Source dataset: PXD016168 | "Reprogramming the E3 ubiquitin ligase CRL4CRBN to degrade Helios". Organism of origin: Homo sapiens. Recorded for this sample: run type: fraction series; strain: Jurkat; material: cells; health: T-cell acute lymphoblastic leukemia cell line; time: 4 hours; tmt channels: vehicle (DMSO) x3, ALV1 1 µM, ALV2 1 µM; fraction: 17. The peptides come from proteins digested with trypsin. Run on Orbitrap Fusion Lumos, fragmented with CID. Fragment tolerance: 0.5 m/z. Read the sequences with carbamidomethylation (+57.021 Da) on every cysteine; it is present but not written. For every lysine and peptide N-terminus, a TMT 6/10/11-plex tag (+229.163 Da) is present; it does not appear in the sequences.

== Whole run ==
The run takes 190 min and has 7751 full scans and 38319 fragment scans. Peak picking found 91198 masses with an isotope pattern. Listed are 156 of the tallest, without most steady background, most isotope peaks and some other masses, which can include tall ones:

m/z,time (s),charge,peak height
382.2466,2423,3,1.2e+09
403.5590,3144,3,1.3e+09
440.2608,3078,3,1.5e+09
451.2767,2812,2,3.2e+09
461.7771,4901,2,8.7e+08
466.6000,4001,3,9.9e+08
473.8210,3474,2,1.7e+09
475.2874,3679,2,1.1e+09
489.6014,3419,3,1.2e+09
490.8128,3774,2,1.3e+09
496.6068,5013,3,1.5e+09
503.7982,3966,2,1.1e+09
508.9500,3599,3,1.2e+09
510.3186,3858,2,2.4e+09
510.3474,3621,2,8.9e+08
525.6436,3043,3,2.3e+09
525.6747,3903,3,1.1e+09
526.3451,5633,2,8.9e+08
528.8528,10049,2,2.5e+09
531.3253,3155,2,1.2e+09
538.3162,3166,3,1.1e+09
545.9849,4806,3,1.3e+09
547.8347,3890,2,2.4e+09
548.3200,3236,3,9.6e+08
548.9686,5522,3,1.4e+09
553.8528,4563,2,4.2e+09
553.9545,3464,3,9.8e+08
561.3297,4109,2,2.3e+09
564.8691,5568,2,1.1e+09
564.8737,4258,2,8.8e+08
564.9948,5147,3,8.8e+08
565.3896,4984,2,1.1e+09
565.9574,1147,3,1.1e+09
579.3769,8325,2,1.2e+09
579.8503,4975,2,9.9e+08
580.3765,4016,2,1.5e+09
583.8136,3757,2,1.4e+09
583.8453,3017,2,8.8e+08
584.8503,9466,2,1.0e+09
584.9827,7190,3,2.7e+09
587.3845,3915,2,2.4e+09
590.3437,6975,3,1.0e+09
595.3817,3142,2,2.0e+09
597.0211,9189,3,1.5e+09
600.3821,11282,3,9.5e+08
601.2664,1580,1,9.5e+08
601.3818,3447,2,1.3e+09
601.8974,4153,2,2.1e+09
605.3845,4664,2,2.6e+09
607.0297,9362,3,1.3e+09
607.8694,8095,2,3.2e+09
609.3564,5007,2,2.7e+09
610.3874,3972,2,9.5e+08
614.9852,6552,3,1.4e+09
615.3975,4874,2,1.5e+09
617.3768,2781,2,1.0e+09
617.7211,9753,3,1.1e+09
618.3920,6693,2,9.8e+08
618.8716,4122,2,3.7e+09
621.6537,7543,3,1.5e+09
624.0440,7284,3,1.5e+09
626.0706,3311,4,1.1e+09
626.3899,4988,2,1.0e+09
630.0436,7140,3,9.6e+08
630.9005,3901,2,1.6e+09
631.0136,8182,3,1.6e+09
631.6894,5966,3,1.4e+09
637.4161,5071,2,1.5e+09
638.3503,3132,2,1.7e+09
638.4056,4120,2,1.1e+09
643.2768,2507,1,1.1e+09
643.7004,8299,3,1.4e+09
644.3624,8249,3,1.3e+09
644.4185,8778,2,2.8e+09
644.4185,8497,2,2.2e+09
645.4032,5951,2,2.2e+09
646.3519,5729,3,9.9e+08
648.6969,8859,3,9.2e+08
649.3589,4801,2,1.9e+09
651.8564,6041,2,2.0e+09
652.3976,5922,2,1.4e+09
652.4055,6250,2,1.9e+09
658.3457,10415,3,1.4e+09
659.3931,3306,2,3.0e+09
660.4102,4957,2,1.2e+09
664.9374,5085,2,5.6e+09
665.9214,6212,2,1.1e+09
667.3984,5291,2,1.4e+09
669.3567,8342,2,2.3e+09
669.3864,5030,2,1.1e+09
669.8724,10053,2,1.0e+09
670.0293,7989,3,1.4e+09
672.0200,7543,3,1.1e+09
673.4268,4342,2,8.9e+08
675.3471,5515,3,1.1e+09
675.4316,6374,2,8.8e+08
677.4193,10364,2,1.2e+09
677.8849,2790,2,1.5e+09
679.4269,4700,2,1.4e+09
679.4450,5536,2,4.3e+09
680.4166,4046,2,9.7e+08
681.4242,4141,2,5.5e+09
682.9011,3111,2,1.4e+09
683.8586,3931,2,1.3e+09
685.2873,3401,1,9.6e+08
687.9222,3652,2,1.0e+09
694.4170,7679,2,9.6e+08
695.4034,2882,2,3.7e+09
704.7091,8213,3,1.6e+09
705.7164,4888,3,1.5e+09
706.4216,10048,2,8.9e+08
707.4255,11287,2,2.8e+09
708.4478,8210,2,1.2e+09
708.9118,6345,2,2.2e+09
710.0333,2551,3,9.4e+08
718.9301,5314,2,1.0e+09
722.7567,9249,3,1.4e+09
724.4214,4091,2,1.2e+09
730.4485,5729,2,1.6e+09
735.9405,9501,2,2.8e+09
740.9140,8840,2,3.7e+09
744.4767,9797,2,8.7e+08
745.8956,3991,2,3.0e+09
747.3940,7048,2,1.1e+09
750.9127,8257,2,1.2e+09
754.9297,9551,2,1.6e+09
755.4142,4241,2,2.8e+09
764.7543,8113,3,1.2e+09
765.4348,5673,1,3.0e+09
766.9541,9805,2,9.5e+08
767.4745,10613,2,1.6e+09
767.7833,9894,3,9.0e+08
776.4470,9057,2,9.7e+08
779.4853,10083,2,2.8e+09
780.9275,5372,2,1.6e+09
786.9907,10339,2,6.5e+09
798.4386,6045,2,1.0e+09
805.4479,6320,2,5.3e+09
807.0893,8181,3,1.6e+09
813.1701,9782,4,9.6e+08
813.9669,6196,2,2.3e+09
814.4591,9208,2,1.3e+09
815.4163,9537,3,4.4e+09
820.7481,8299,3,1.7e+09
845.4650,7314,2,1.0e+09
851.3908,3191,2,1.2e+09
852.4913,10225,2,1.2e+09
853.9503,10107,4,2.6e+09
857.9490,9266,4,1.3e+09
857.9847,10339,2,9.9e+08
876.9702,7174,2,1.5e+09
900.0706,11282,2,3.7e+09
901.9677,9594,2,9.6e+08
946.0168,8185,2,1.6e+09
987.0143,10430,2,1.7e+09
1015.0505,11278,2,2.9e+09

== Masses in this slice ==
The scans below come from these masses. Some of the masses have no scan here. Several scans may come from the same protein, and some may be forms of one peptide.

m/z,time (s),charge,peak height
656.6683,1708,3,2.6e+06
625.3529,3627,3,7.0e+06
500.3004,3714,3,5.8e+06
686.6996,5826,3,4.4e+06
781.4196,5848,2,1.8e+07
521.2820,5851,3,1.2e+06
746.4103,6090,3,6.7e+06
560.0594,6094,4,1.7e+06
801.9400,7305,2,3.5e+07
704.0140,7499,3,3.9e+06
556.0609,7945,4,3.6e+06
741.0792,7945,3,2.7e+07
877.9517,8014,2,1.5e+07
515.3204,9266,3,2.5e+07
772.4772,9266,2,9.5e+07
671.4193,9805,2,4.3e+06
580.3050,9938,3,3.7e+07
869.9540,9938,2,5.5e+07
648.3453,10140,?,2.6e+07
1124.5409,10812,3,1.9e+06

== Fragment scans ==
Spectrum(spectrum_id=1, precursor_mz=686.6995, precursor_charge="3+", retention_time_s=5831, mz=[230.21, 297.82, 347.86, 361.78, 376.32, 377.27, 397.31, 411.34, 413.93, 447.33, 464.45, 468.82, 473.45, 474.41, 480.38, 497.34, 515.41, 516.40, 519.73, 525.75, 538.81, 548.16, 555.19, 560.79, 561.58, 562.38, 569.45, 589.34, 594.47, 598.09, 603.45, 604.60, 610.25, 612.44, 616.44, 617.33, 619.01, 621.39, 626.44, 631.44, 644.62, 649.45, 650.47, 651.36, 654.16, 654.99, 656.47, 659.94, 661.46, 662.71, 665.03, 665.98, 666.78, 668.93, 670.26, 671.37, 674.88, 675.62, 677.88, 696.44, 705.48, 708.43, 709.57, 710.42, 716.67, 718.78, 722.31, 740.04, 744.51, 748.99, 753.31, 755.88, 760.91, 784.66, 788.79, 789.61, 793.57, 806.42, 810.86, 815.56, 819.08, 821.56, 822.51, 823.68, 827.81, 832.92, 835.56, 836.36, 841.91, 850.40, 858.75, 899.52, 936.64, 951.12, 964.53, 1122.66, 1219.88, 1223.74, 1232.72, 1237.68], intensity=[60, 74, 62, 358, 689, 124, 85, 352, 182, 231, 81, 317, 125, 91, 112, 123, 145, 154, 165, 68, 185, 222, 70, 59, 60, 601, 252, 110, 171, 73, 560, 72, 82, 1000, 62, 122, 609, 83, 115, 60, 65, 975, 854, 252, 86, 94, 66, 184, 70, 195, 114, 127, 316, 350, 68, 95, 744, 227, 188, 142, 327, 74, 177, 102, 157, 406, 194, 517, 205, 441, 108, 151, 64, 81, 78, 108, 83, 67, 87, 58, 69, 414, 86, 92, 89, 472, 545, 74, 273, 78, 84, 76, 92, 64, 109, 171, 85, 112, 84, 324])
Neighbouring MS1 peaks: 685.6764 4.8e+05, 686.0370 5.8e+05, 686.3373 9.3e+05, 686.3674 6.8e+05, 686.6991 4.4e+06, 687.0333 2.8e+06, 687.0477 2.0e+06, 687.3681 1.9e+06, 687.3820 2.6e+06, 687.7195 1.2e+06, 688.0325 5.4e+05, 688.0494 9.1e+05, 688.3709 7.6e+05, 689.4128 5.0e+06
Candidate: no reliable match

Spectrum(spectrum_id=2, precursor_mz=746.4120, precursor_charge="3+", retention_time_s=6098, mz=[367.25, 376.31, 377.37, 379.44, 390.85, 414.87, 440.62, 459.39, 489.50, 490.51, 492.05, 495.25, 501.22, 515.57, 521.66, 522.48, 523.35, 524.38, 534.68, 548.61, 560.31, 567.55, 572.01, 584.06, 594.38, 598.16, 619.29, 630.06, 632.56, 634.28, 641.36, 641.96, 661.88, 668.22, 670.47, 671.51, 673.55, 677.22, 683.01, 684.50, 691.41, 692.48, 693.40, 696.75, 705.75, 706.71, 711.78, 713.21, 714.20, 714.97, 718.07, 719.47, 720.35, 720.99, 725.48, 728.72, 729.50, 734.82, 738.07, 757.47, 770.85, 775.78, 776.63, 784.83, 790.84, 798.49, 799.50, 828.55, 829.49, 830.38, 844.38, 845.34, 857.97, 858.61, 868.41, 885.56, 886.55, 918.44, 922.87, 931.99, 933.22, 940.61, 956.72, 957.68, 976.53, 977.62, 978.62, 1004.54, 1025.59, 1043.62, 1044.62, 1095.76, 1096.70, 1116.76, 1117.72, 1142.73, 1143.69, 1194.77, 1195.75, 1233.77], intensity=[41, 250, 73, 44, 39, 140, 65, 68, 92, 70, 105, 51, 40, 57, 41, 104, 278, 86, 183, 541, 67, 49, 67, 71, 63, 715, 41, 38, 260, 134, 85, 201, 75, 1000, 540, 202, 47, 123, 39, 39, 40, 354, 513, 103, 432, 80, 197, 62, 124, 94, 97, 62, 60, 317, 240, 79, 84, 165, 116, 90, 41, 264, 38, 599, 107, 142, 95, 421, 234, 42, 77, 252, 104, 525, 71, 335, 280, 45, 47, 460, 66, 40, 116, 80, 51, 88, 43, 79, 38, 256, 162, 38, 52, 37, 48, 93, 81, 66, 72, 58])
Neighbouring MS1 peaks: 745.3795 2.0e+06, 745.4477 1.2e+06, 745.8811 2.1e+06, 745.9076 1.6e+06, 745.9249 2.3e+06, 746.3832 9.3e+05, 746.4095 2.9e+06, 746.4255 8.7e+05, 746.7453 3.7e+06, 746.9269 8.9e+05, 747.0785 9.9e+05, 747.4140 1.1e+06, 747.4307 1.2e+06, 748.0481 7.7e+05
Candidate: GAHVYAPGIVSASQFM(ox)K
Match confidence: 0.99
Matched peaks: 668.22 [b12-H2O++], 598.16 [b10++], 784.83 [b14++], 548.61 [b9++], 670.47 [y3+], 705.75 [y11++], 828.55 [b6+], 885.56 [y5+], 523.35 [y2+], 632.56 [b11-H2O++], 1043.62 [y7+], 376.31 [y1+], 829.49 [b6+ isotope], 671.51 [y3+ isotope], 1044.62 [y7+ isotope], 798.49 [y4+], 414.87 [b6++], 677.22 [b12++], 956.72 [y6+], 492.05 [b8++], 857.97 [b15++], 522.48 [y7++], 799.50 [y4+ isotope], 1142.73 [y8+], 757.47 [b5+], 524.38 [y2+ isotope], 641.36 [b11++], 729.50 [a5+], 1143.69 [y8+ isotope], 957.68 [y6+ isotope], 377.37 [y1+ isotope], 572.01 [y8++], 1194.77 [b10+], 594.38 [b4+], 940.61 [y15++], 1095.76 [b9+], 1025.59 [y7-H2O+]

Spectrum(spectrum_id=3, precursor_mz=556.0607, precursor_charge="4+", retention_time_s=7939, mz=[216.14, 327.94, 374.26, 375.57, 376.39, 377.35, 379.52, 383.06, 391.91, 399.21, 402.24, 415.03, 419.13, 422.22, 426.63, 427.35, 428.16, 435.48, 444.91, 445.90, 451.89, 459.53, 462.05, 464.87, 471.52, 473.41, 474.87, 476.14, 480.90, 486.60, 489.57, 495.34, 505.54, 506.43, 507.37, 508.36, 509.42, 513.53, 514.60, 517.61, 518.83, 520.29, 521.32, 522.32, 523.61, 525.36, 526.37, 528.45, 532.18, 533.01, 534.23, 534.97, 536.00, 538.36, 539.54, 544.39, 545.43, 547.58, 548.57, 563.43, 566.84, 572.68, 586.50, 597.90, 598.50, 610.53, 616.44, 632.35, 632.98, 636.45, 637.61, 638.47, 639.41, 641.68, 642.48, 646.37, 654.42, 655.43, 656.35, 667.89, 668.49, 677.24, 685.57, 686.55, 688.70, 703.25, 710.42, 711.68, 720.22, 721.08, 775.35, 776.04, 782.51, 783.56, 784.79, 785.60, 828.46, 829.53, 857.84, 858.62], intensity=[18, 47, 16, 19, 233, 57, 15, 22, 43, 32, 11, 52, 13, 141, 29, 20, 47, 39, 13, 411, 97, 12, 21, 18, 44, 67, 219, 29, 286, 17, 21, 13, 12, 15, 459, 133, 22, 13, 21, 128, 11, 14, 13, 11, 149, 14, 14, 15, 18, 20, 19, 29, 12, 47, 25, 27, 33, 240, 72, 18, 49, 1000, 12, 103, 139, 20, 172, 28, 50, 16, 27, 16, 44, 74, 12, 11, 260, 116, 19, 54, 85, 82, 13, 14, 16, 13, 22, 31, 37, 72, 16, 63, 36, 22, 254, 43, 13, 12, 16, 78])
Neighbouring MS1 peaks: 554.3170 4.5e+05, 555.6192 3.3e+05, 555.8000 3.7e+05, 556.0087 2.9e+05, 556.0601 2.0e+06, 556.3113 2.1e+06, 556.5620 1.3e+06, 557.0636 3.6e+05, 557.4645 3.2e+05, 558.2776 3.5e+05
Relative to scan 2, this peptide measures about 16.00 Da lighter. Recurring here: that scan's b10++, b12++, b14++ and y1+. Moved by the same mass: that scan's y2+ to 507.37, y3+ to 654.42, y4+ to 782.51.
Candidate: GAHVYAPGIVSASQFMK
Match confidence: 0.99
Matched peaks: 507.37 [y2+], 654.42 [y3+], 784.79 [b14++], 376.39 [y1+], 508.36 [y2+ isotope], 655.43 [y3+ isotope], 597.90 [b10++], 677.24 [b12++], 377.35 [y1+ isotope], 782.51 [y4+], 783.56 [y4+ isotope]

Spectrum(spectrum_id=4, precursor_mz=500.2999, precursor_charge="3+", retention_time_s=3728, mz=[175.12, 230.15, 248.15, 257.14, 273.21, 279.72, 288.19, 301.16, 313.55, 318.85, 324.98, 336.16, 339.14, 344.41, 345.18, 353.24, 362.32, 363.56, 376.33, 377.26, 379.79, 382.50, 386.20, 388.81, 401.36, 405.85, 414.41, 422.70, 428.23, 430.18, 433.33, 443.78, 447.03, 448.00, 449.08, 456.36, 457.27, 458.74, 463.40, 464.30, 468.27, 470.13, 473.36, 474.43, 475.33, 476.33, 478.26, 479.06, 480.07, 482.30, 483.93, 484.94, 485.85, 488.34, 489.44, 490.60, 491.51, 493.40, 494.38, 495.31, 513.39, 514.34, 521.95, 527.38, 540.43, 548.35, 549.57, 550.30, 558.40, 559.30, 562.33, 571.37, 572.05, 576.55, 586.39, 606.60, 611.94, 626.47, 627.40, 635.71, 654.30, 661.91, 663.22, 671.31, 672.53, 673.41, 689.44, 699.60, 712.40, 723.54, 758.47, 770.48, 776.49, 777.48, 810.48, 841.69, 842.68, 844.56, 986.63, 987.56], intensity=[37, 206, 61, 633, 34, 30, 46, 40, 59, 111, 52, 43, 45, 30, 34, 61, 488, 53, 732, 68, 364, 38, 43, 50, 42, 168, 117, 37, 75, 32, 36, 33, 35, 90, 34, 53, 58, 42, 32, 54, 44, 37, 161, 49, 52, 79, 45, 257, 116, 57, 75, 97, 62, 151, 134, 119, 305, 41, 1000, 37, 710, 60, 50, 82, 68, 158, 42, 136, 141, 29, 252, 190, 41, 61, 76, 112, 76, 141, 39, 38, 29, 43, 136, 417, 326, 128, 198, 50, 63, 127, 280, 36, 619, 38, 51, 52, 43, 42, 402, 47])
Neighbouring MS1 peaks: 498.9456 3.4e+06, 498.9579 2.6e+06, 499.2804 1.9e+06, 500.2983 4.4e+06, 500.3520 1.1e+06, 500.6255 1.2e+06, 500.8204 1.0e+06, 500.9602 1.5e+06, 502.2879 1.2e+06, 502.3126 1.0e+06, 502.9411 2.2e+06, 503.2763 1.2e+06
Candidate: NLTMSPLHK
Match confidence: 0.99
Matched peaks: 376.33 [y1+], 513.39 [y2+], 257.14 [y2++], 776.49 [b5+], 362.32 [y4++], 986.63 [b7+], 379.79 [b5-H2O++], 758.47 [b5-H2O+], 562.33 [b8++], 689.44 [b4+], 405.85 [y5++], 626.47 [y3+], 558.40 [b3+], 723.54 [y4+], 484.94 [b7-H2O++], 377.26 [y1+ isotope], 514.34 [y2+ isotope], 457.27 [b2+], 810.48 [y5+], 987.56 [b7+ isotope], 627.40 [y3+ isotope], 777.48 [b5+ isotope], 559.30 [b3+ isotope]

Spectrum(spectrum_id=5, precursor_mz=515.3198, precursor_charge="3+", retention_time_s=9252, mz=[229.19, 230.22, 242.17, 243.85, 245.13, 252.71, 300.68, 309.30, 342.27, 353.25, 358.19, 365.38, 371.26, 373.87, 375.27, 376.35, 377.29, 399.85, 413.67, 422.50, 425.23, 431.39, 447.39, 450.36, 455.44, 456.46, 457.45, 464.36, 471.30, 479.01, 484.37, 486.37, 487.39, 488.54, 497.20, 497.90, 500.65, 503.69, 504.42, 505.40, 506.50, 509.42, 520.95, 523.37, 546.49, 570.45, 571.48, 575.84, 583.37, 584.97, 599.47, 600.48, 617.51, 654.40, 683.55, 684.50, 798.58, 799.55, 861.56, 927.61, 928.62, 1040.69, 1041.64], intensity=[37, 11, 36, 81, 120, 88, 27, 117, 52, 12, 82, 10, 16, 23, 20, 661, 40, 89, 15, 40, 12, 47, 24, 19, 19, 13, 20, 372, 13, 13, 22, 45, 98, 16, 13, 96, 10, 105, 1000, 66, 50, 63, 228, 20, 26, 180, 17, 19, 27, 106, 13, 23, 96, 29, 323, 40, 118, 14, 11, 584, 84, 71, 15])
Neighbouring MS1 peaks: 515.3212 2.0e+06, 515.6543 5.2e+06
Candidate: NLLLDELQK
Match confidence: 0.99
Matched peaks: 504.42 [y2+], 376.35 [y1+], 927.61 [b6+], 464.36 [b6++], 683.55 [b4+], 520.95 [b7++], 570.45 [b3+], 798.58 [b5+], 309.30 [y3++], 584.97 [b8++], 487.39 [y2-NH3+], 617.51 [y3+], 399.85 [b5++], 252.71 [y2++], 928.62 [b6+ isotope], 1040.69 [b7+], 505.40 [y2+ isotope], 509.42 [p-H2O+++], 342.27 [b4++], 431.39 [y5++], 486.37 [y2-H2O+], 377.29 [y1+ isotope], 684.50 [b4+ isotope], 422.50 [y5-H2O++], 373.87 [y4++], 600.48 [y3-NH3+], 457.45 [b2+], 571.48 [b3+ isotope], 488.54 [y2-NH3+ isotope], 1041.64 [b7+ isotope], 799.55 [b5+ isotope], 861.56 [y5+]

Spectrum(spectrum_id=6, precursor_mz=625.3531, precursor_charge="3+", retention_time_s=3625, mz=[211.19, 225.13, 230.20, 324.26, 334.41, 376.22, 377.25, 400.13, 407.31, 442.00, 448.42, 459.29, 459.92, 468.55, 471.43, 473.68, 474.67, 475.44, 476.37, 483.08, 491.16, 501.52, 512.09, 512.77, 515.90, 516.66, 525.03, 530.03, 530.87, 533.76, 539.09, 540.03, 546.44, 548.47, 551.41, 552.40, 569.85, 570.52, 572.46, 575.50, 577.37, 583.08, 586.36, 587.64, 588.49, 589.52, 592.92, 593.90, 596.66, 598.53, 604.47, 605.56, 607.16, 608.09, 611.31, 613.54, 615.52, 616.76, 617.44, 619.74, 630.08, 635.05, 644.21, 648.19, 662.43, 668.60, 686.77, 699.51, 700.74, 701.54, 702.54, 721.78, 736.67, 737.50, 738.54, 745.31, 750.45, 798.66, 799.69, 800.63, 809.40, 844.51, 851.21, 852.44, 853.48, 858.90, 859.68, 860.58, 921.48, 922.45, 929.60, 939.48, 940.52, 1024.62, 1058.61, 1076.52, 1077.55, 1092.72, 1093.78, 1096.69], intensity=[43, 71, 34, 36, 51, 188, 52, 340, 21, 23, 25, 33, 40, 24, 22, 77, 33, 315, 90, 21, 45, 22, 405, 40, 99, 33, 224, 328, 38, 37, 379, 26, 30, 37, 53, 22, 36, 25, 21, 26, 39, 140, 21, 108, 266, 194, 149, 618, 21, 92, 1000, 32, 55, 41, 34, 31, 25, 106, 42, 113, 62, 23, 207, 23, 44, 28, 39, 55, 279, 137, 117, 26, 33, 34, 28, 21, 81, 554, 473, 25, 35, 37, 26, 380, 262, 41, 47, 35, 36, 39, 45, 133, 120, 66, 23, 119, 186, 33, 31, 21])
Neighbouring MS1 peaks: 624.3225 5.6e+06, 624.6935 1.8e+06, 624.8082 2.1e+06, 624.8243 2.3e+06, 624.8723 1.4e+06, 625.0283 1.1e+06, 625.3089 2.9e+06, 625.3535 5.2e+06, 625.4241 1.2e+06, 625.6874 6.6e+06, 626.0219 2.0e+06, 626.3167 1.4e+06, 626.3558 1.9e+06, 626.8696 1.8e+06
Candidate: NETYN(deam)SHPLLVK
Match confidence: 0.65
Alternatives: N(deam)ETYNSHPLLVK, 0.30
Same sequence; the site is what is uncertain.
Matched peaks under the best match: 798.66 [y5+], 512.09 [y7++], 852.44 [b5+], 539.09 [b7++], 400.13 [y5++], 530.03 [b7-H2O++], 475.44 [y2+], 700.74 [b10++], 588.49 [y3+], 853.48 [b5+ isotope], 644.21 [b9++], 376.22 [y1+], 939.48 [b6+], 1076.52 [b7+], 619.74 [p-H2O+++], 587.64 [b8++], 476.37 [y2+ isotope], 377.25 [y1+ isotope], 921.48 [b6-H2O+], 737.50 [b4+]

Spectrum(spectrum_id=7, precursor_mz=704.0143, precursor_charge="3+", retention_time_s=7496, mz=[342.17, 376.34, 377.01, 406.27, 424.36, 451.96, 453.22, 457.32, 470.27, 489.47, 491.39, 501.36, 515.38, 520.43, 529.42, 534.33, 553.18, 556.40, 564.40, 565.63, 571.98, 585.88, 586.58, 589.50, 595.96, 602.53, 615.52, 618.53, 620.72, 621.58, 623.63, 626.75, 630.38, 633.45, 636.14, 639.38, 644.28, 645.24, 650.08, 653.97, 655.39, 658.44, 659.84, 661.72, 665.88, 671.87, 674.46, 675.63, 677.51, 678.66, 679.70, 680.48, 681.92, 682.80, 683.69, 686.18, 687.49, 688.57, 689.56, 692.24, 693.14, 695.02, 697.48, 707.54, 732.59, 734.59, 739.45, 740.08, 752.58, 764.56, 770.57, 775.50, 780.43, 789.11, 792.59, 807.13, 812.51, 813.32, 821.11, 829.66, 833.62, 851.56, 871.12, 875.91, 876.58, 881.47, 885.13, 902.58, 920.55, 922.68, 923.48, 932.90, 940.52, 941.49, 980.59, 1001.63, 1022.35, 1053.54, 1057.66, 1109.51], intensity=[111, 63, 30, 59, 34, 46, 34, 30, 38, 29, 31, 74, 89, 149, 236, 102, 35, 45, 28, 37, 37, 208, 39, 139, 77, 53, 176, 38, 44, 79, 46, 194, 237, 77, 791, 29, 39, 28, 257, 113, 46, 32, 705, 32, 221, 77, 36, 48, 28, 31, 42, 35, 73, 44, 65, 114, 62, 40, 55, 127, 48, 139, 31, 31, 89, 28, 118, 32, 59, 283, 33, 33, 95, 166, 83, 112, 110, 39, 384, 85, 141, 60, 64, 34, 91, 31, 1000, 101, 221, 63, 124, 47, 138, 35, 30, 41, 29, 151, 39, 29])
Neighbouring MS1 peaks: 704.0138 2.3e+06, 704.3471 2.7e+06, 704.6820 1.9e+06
Candidate: DLMLMSHLQDNIQHAD
Match confidence: 0.99
Matched peaks: 885.13 [b13++], 636.14 [b14+++], 659.84 [b15+++], 821.11 [b12++], 764.56 [b11++], 650.08 [b9++], 529.42 [b7++], 920.55 [b6+], 585.88 [b8++], 1053.54 [y9+], 833.62 [b5+], 589.50 [b3+ or y15+++], 940.52 [y8+], 923.48 [y8-NH3+], 342.17 [y3+], 812.51 [y7+], 902.58 [b6-H2O+], 1057.66 [b7+], 813.32 [y7+ isotope], 470.27 [y4+], 941.49 [y8+ isotope], 697.48 [y6+], 639.38 [y11++]

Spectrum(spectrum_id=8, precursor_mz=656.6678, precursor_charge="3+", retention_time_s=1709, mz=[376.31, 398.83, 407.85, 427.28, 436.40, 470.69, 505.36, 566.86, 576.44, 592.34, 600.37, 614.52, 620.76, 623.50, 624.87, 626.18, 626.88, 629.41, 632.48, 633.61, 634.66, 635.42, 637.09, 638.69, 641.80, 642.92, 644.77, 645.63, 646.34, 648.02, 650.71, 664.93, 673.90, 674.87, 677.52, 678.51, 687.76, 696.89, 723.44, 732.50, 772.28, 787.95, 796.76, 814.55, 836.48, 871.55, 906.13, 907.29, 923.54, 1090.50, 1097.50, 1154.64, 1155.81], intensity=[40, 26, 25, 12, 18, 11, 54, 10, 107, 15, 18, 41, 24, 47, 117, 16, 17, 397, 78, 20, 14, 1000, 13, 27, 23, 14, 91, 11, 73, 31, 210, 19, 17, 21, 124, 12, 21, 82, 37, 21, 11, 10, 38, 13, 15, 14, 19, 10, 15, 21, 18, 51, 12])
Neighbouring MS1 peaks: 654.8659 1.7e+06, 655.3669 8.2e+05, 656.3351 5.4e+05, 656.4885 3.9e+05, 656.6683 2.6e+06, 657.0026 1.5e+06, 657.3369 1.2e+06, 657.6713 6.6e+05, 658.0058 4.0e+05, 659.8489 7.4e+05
Candidate: M(ox)GTGPFSSSGHTAEK
Match confidence: 0.99
Matched peaks: 650.71 [p-H2O+++], 677.52 [y4+], 576.44 [y3+], 696.89 [b12++], 646.34 [b11++], 505.36 [y2+], 1154.64 [b10+], 376.31 [y1+], 723.44 [b13-H2O++], 407.85 [y5++], 732.50 [b13++], 923.54 [b7+], 1155.81 [b10+ isotope], 678.51 [y4+ isotope]

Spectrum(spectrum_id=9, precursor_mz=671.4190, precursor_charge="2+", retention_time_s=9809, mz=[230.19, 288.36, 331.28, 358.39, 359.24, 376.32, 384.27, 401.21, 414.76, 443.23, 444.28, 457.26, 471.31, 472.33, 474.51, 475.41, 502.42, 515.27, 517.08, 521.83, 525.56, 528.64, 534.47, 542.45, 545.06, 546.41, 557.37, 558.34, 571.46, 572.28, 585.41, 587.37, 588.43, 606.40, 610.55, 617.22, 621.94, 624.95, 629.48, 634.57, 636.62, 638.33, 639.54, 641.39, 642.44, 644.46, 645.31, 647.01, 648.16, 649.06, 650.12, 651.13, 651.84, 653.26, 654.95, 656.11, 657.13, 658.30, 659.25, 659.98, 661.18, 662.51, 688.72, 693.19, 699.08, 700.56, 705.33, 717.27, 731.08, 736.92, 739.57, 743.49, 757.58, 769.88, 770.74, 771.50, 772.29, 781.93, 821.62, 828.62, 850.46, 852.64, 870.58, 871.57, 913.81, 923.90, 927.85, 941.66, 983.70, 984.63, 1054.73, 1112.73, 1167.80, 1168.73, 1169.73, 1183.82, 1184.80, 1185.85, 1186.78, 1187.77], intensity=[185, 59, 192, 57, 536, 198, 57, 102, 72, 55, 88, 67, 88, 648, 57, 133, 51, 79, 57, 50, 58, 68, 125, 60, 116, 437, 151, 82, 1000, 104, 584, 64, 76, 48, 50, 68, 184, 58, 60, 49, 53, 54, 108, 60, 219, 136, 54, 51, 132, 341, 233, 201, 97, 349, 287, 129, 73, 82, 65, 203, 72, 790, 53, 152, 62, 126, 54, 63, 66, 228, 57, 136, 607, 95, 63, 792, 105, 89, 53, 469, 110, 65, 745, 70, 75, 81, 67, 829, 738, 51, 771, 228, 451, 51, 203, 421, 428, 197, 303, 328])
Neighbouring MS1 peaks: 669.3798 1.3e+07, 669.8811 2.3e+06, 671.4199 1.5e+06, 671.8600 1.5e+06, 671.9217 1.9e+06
Candidate: ELLGQ(deam)GLLLR
Match confidence: 0.99
Matched peaks: 571.46 [y5+], 941.66 [b7+], 771.50 [b5+], 662.51 [p-H2O++], 1054.73 [b8+], 870.58 [y8+], 983.70 [y9+], 472.33 [b2+], 757.58 [y7+], 585.41 [b3+], 359.24 [b1+], 828.62 [b6+], 1167.80 [b9+], 642.44 [b4+], 331.28 [a1+], 557.37 [a3+], 743.49 [a5+], 700.56 [y6+], 572.28 [y5+ isotope], 401.21 [y3+], 444.28 [a2+], 871.57 [y8+ isotope], 288.36 [y2+], 384.27 [y3-NH3+], 984.63 [y9+ isotope], 1168.73 [b9+ isotope]

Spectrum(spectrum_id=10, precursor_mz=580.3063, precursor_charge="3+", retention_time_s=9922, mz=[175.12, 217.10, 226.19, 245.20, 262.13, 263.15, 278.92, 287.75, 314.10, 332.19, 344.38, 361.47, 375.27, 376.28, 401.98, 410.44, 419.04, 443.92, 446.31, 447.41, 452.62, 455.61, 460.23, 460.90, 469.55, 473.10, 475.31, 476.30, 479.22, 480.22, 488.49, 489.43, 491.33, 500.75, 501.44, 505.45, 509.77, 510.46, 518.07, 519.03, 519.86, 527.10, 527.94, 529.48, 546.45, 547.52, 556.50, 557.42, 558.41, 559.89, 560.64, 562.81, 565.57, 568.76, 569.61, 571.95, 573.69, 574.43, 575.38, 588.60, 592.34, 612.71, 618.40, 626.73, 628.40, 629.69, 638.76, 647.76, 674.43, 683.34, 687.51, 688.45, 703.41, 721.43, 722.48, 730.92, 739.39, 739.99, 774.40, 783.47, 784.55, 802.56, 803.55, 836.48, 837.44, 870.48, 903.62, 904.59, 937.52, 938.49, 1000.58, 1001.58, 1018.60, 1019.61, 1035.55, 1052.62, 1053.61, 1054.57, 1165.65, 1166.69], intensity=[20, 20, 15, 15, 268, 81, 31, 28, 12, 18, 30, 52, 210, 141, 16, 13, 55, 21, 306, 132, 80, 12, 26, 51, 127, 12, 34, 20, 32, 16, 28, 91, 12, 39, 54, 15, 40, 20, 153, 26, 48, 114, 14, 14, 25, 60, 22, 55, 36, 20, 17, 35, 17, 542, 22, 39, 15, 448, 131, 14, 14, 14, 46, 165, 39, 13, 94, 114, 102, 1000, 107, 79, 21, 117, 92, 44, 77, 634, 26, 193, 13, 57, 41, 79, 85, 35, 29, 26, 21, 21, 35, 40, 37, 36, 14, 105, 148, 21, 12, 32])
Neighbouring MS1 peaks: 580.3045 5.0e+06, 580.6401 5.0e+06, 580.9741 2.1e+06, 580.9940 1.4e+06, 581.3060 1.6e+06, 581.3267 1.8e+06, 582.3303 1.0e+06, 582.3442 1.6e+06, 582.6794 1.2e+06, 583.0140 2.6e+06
Candidate: MNVFDTDLQALSR
Match confidence: 0.99
Matched peaks: 574.43 [y5+ or b3+], 446.31 [y4+], 262.13 [y2+], 375.27 [y3+], 518.07 [b7-H2O++], 469.55 [b6++], 721.43 [b4+], 647.76 [b9++], 527.10 [b7++], 687.51 [y6+], 1052.62 [b7+], 836.48 [b5+], 802.56 [y7+], 509.77 [y9++], 1001.58 [y9-NH3+], 1018.60 [y9+], 1000.58 [y9-H2O+], 475.31 [b2+], 344.38 [y6++], 903.62 [y8+], 546.45 [a3+], 703.41 [b4-H2O+], 937.52 [b6+]

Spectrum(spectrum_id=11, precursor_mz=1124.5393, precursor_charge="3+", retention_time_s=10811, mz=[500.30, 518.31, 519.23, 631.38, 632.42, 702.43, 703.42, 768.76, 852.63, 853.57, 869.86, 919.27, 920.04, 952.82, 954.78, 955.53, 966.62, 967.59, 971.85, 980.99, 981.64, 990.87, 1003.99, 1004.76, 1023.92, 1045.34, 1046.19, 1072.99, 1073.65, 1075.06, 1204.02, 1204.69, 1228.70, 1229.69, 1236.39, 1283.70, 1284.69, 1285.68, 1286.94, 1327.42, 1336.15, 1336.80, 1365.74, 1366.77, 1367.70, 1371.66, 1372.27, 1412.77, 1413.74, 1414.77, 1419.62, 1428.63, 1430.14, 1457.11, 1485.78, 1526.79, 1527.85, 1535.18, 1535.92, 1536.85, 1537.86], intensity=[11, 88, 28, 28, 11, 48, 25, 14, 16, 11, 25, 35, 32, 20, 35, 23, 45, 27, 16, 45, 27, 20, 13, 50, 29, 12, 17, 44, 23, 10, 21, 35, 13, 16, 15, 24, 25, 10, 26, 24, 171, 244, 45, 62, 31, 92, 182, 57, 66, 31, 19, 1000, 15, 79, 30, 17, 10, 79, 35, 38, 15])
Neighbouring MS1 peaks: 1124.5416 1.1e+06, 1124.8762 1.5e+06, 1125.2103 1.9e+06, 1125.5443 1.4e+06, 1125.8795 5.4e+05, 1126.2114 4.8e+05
Candidate: CFSIDNPGYEPEVVAVHPGGDTVAIGGVDGN
Match confidence: 0.90
Matched peaks: 518.31 [y6+], 1412.77 [b10+], 702.43 [y8+], 1365.74 [y15+], 966.62 [b6+], 1536.85 [y17+ isotope], 954.78 [b15++], 1535.92 [y17+], 519.23 [y6+ isotope], 631.38 [y7+], 967.59 [b6+ isotope], 703.42 [y8+ isotope], 1284.69 [b9+ isotope], 1283.70 [b9+], 1228.70 [y14+], 632.42 [y7+ isotope]

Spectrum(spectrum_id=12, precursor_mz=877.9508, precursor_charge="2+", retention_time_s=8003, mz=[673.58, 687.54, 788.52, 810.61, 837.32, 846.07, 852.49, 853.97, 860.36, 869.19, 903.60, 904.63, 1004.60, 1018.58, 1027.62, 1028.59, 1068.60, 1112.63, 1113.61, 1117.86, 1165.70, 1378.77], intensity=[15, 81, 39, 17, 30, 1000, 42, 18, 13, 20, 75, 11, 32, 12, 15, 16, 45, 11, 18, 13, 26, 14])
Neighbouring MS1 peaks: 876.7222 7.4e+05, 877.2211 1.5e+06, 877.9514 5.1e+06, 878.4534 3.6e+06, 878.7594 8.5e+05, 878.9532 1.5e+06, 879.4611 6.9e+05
Relative to scan 10, the neutral mass is about 15.99 Da heavier. The peaks in common include scan 10's y6+ and y8+. Moved by the same mass: scan 10's b5+ to 852.49, b7+ to 1068.60.
Candidate: M(ox)NVFDTDLQALSR
Match confidence: 0.90
Matched peaks: 687.54 [y6+], 903.60 [y8+], 1068.60 [b7+], 852.49 [b5+], 1165.70 [y10+], 904.63 [y8+ isotope]

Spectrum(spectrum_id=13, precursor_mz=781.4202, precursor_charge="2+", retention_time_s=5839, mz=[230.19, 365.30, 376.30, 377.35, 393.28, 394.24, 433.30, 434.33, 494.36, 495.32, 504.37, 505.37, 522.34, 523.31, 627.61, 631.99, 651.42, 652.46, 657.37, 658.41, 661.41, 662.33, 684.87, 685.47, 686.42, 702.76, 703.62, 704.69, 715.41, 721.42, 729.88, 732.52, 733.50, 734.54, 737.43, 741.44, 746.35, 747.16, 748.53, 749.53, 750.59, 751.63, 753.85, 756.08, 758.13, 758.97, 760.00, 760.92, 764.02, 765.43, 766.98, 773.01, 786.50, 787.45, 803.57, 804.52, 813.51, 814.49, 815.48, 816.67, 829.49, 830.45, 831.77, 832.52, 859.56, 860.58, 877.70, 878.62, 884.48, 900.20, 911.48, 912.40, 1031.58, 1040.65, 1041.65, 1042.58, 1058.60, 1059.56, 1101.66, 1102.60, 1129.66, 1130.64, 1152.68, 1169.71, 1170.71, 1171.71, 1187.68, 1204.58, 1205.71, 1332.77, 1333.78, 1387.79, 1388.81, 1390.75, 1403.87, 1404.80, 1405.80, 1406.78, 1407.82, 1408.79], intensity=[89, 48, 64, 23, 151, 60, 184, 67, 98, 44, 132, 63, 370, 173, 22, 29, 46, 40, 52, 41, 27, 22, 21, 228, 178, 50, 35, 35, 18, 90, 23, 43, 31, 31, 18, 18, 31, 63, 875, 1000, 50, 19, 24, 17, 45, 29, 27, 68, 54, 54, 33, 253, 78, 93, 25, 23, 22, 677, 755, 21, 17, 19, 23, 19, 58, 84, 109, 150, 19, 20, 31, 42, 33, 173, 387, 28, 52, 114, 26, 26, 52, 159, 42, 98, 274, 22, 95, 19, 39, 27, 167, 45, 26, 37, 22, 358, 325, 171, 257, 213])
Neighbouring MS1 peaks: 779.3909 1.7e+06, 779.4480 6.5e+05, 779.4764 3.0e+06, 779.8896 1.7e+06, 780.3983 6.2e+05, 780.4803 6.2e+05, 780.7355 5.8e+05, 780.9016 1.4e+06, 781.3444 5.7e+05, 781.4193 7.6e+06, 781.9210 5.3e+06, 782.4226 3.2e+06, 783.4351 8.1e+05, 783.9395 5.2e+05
Candidate: YEYQ(deam)PFAGK
Match confidence: 0.98
Matched peaks: 748.53 [y5+], 814.49 [b4+], 522.34 [b2+], 685.47 [b3+], 433.30 [y2+], 1040.65 [y7+], 523.31 [b2+ isotope], 393.28 [b1+], 504.37 [y3+ or b2-H2O+], 877.70 [y6+], 494.36 [a2+], 1169.71 [y8+], 860.58 [y6-NH3+], 786.50 [a4+], 434.33 [y2+ isotope], 376.30 [y1+], 859.56 [y6-H2O+], 657.37 [a3+], 1058.60 [b6+], 1129.66 [b7+], 365.30 [a1+], 651.42 [y4+], 1152.68 [y8-NH3+], 911.48 [b5+], 1101.66 [a7+], 377.35 [y1+ isotope]

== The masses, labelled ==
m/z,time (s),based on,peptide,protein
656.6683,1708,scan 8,M(ox)GTGPFSSSGHTAEK,KMT2D
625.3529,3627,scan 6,NETYN(deam)SHPLLVK (site uncertain),THOC2
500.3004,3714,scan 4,NLTMSPLHK,KMT2D
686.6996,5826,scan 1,unknown,-
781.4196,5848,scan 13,YEYQ(deam)PFAGK,WDR1
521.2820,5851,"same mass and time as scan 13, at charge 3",YEYQ(deam)PFAGK,WDR1
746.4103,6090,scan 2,GAHVYAPGIVSASQFM(ox)K,NSUN6
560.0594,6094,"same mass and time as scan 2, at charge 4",GAHVYAPGIVSASQFM(ox)K,NSUN6
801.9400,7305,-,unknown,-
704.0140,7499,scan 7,DLMLMSHLQDNIQHAD,EIF3C (or a close relative)
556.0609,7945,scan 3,GAHVYAPGIVSASQFMK,NSUN6
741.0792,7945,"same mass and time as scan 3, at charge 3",GAHVYAPGIVSASQFMK,NSUN6
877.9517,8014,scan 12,M(ox)NVFDTDLQALSR,ATP2A3
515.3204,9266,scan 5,NLLLDELQK,NSUN6
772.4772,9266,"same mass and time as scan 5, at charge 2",NLLLDELQK,NSUN6
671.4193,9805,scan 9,ELLGQ(deam)GLLLR,EIF3C (or a close relative)
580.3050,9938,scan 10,MNVFDTDLQALSR,ATP2A3
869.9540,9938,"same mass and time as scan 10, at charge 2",MNVFDTDLQALSR,ATP2A3
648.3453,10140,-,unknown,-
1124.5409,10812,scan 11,CFSIDNPGYEPEVVAVHPGGDTVAIGGVDGN,WDR1

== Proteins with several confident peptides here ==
- Scans 2, 3 and 5: 2 peptides of tRNA (cytosine(72)-C(5))-methyltransferase NSUN6 (NSUN6, Q8TEA1). These scans cover residues 69-77 and 127-143 of its 469 residues.
- Scans 4 and 8: 2 peptides of Histone-lysine N-methyltransferase 2D (KMT2D, O14686). These scans cover residues 1602-1610 and 3168-3182 of its 5537 residues.
- Scans 7 and 9: 2 peptides of Eukaryotic translation initiation factor 3 subunit C (EIF3C, Q99613). These scans cover residues 587-602 and 644-653 of its 913 residues. Each could also come from a close relative.
- Scans 11 and 13: 2 peptides of WD repeat-containing protein 1 (WDR1, O75083). These scans cover residues 96-104 and 438-468 of its 606 residues.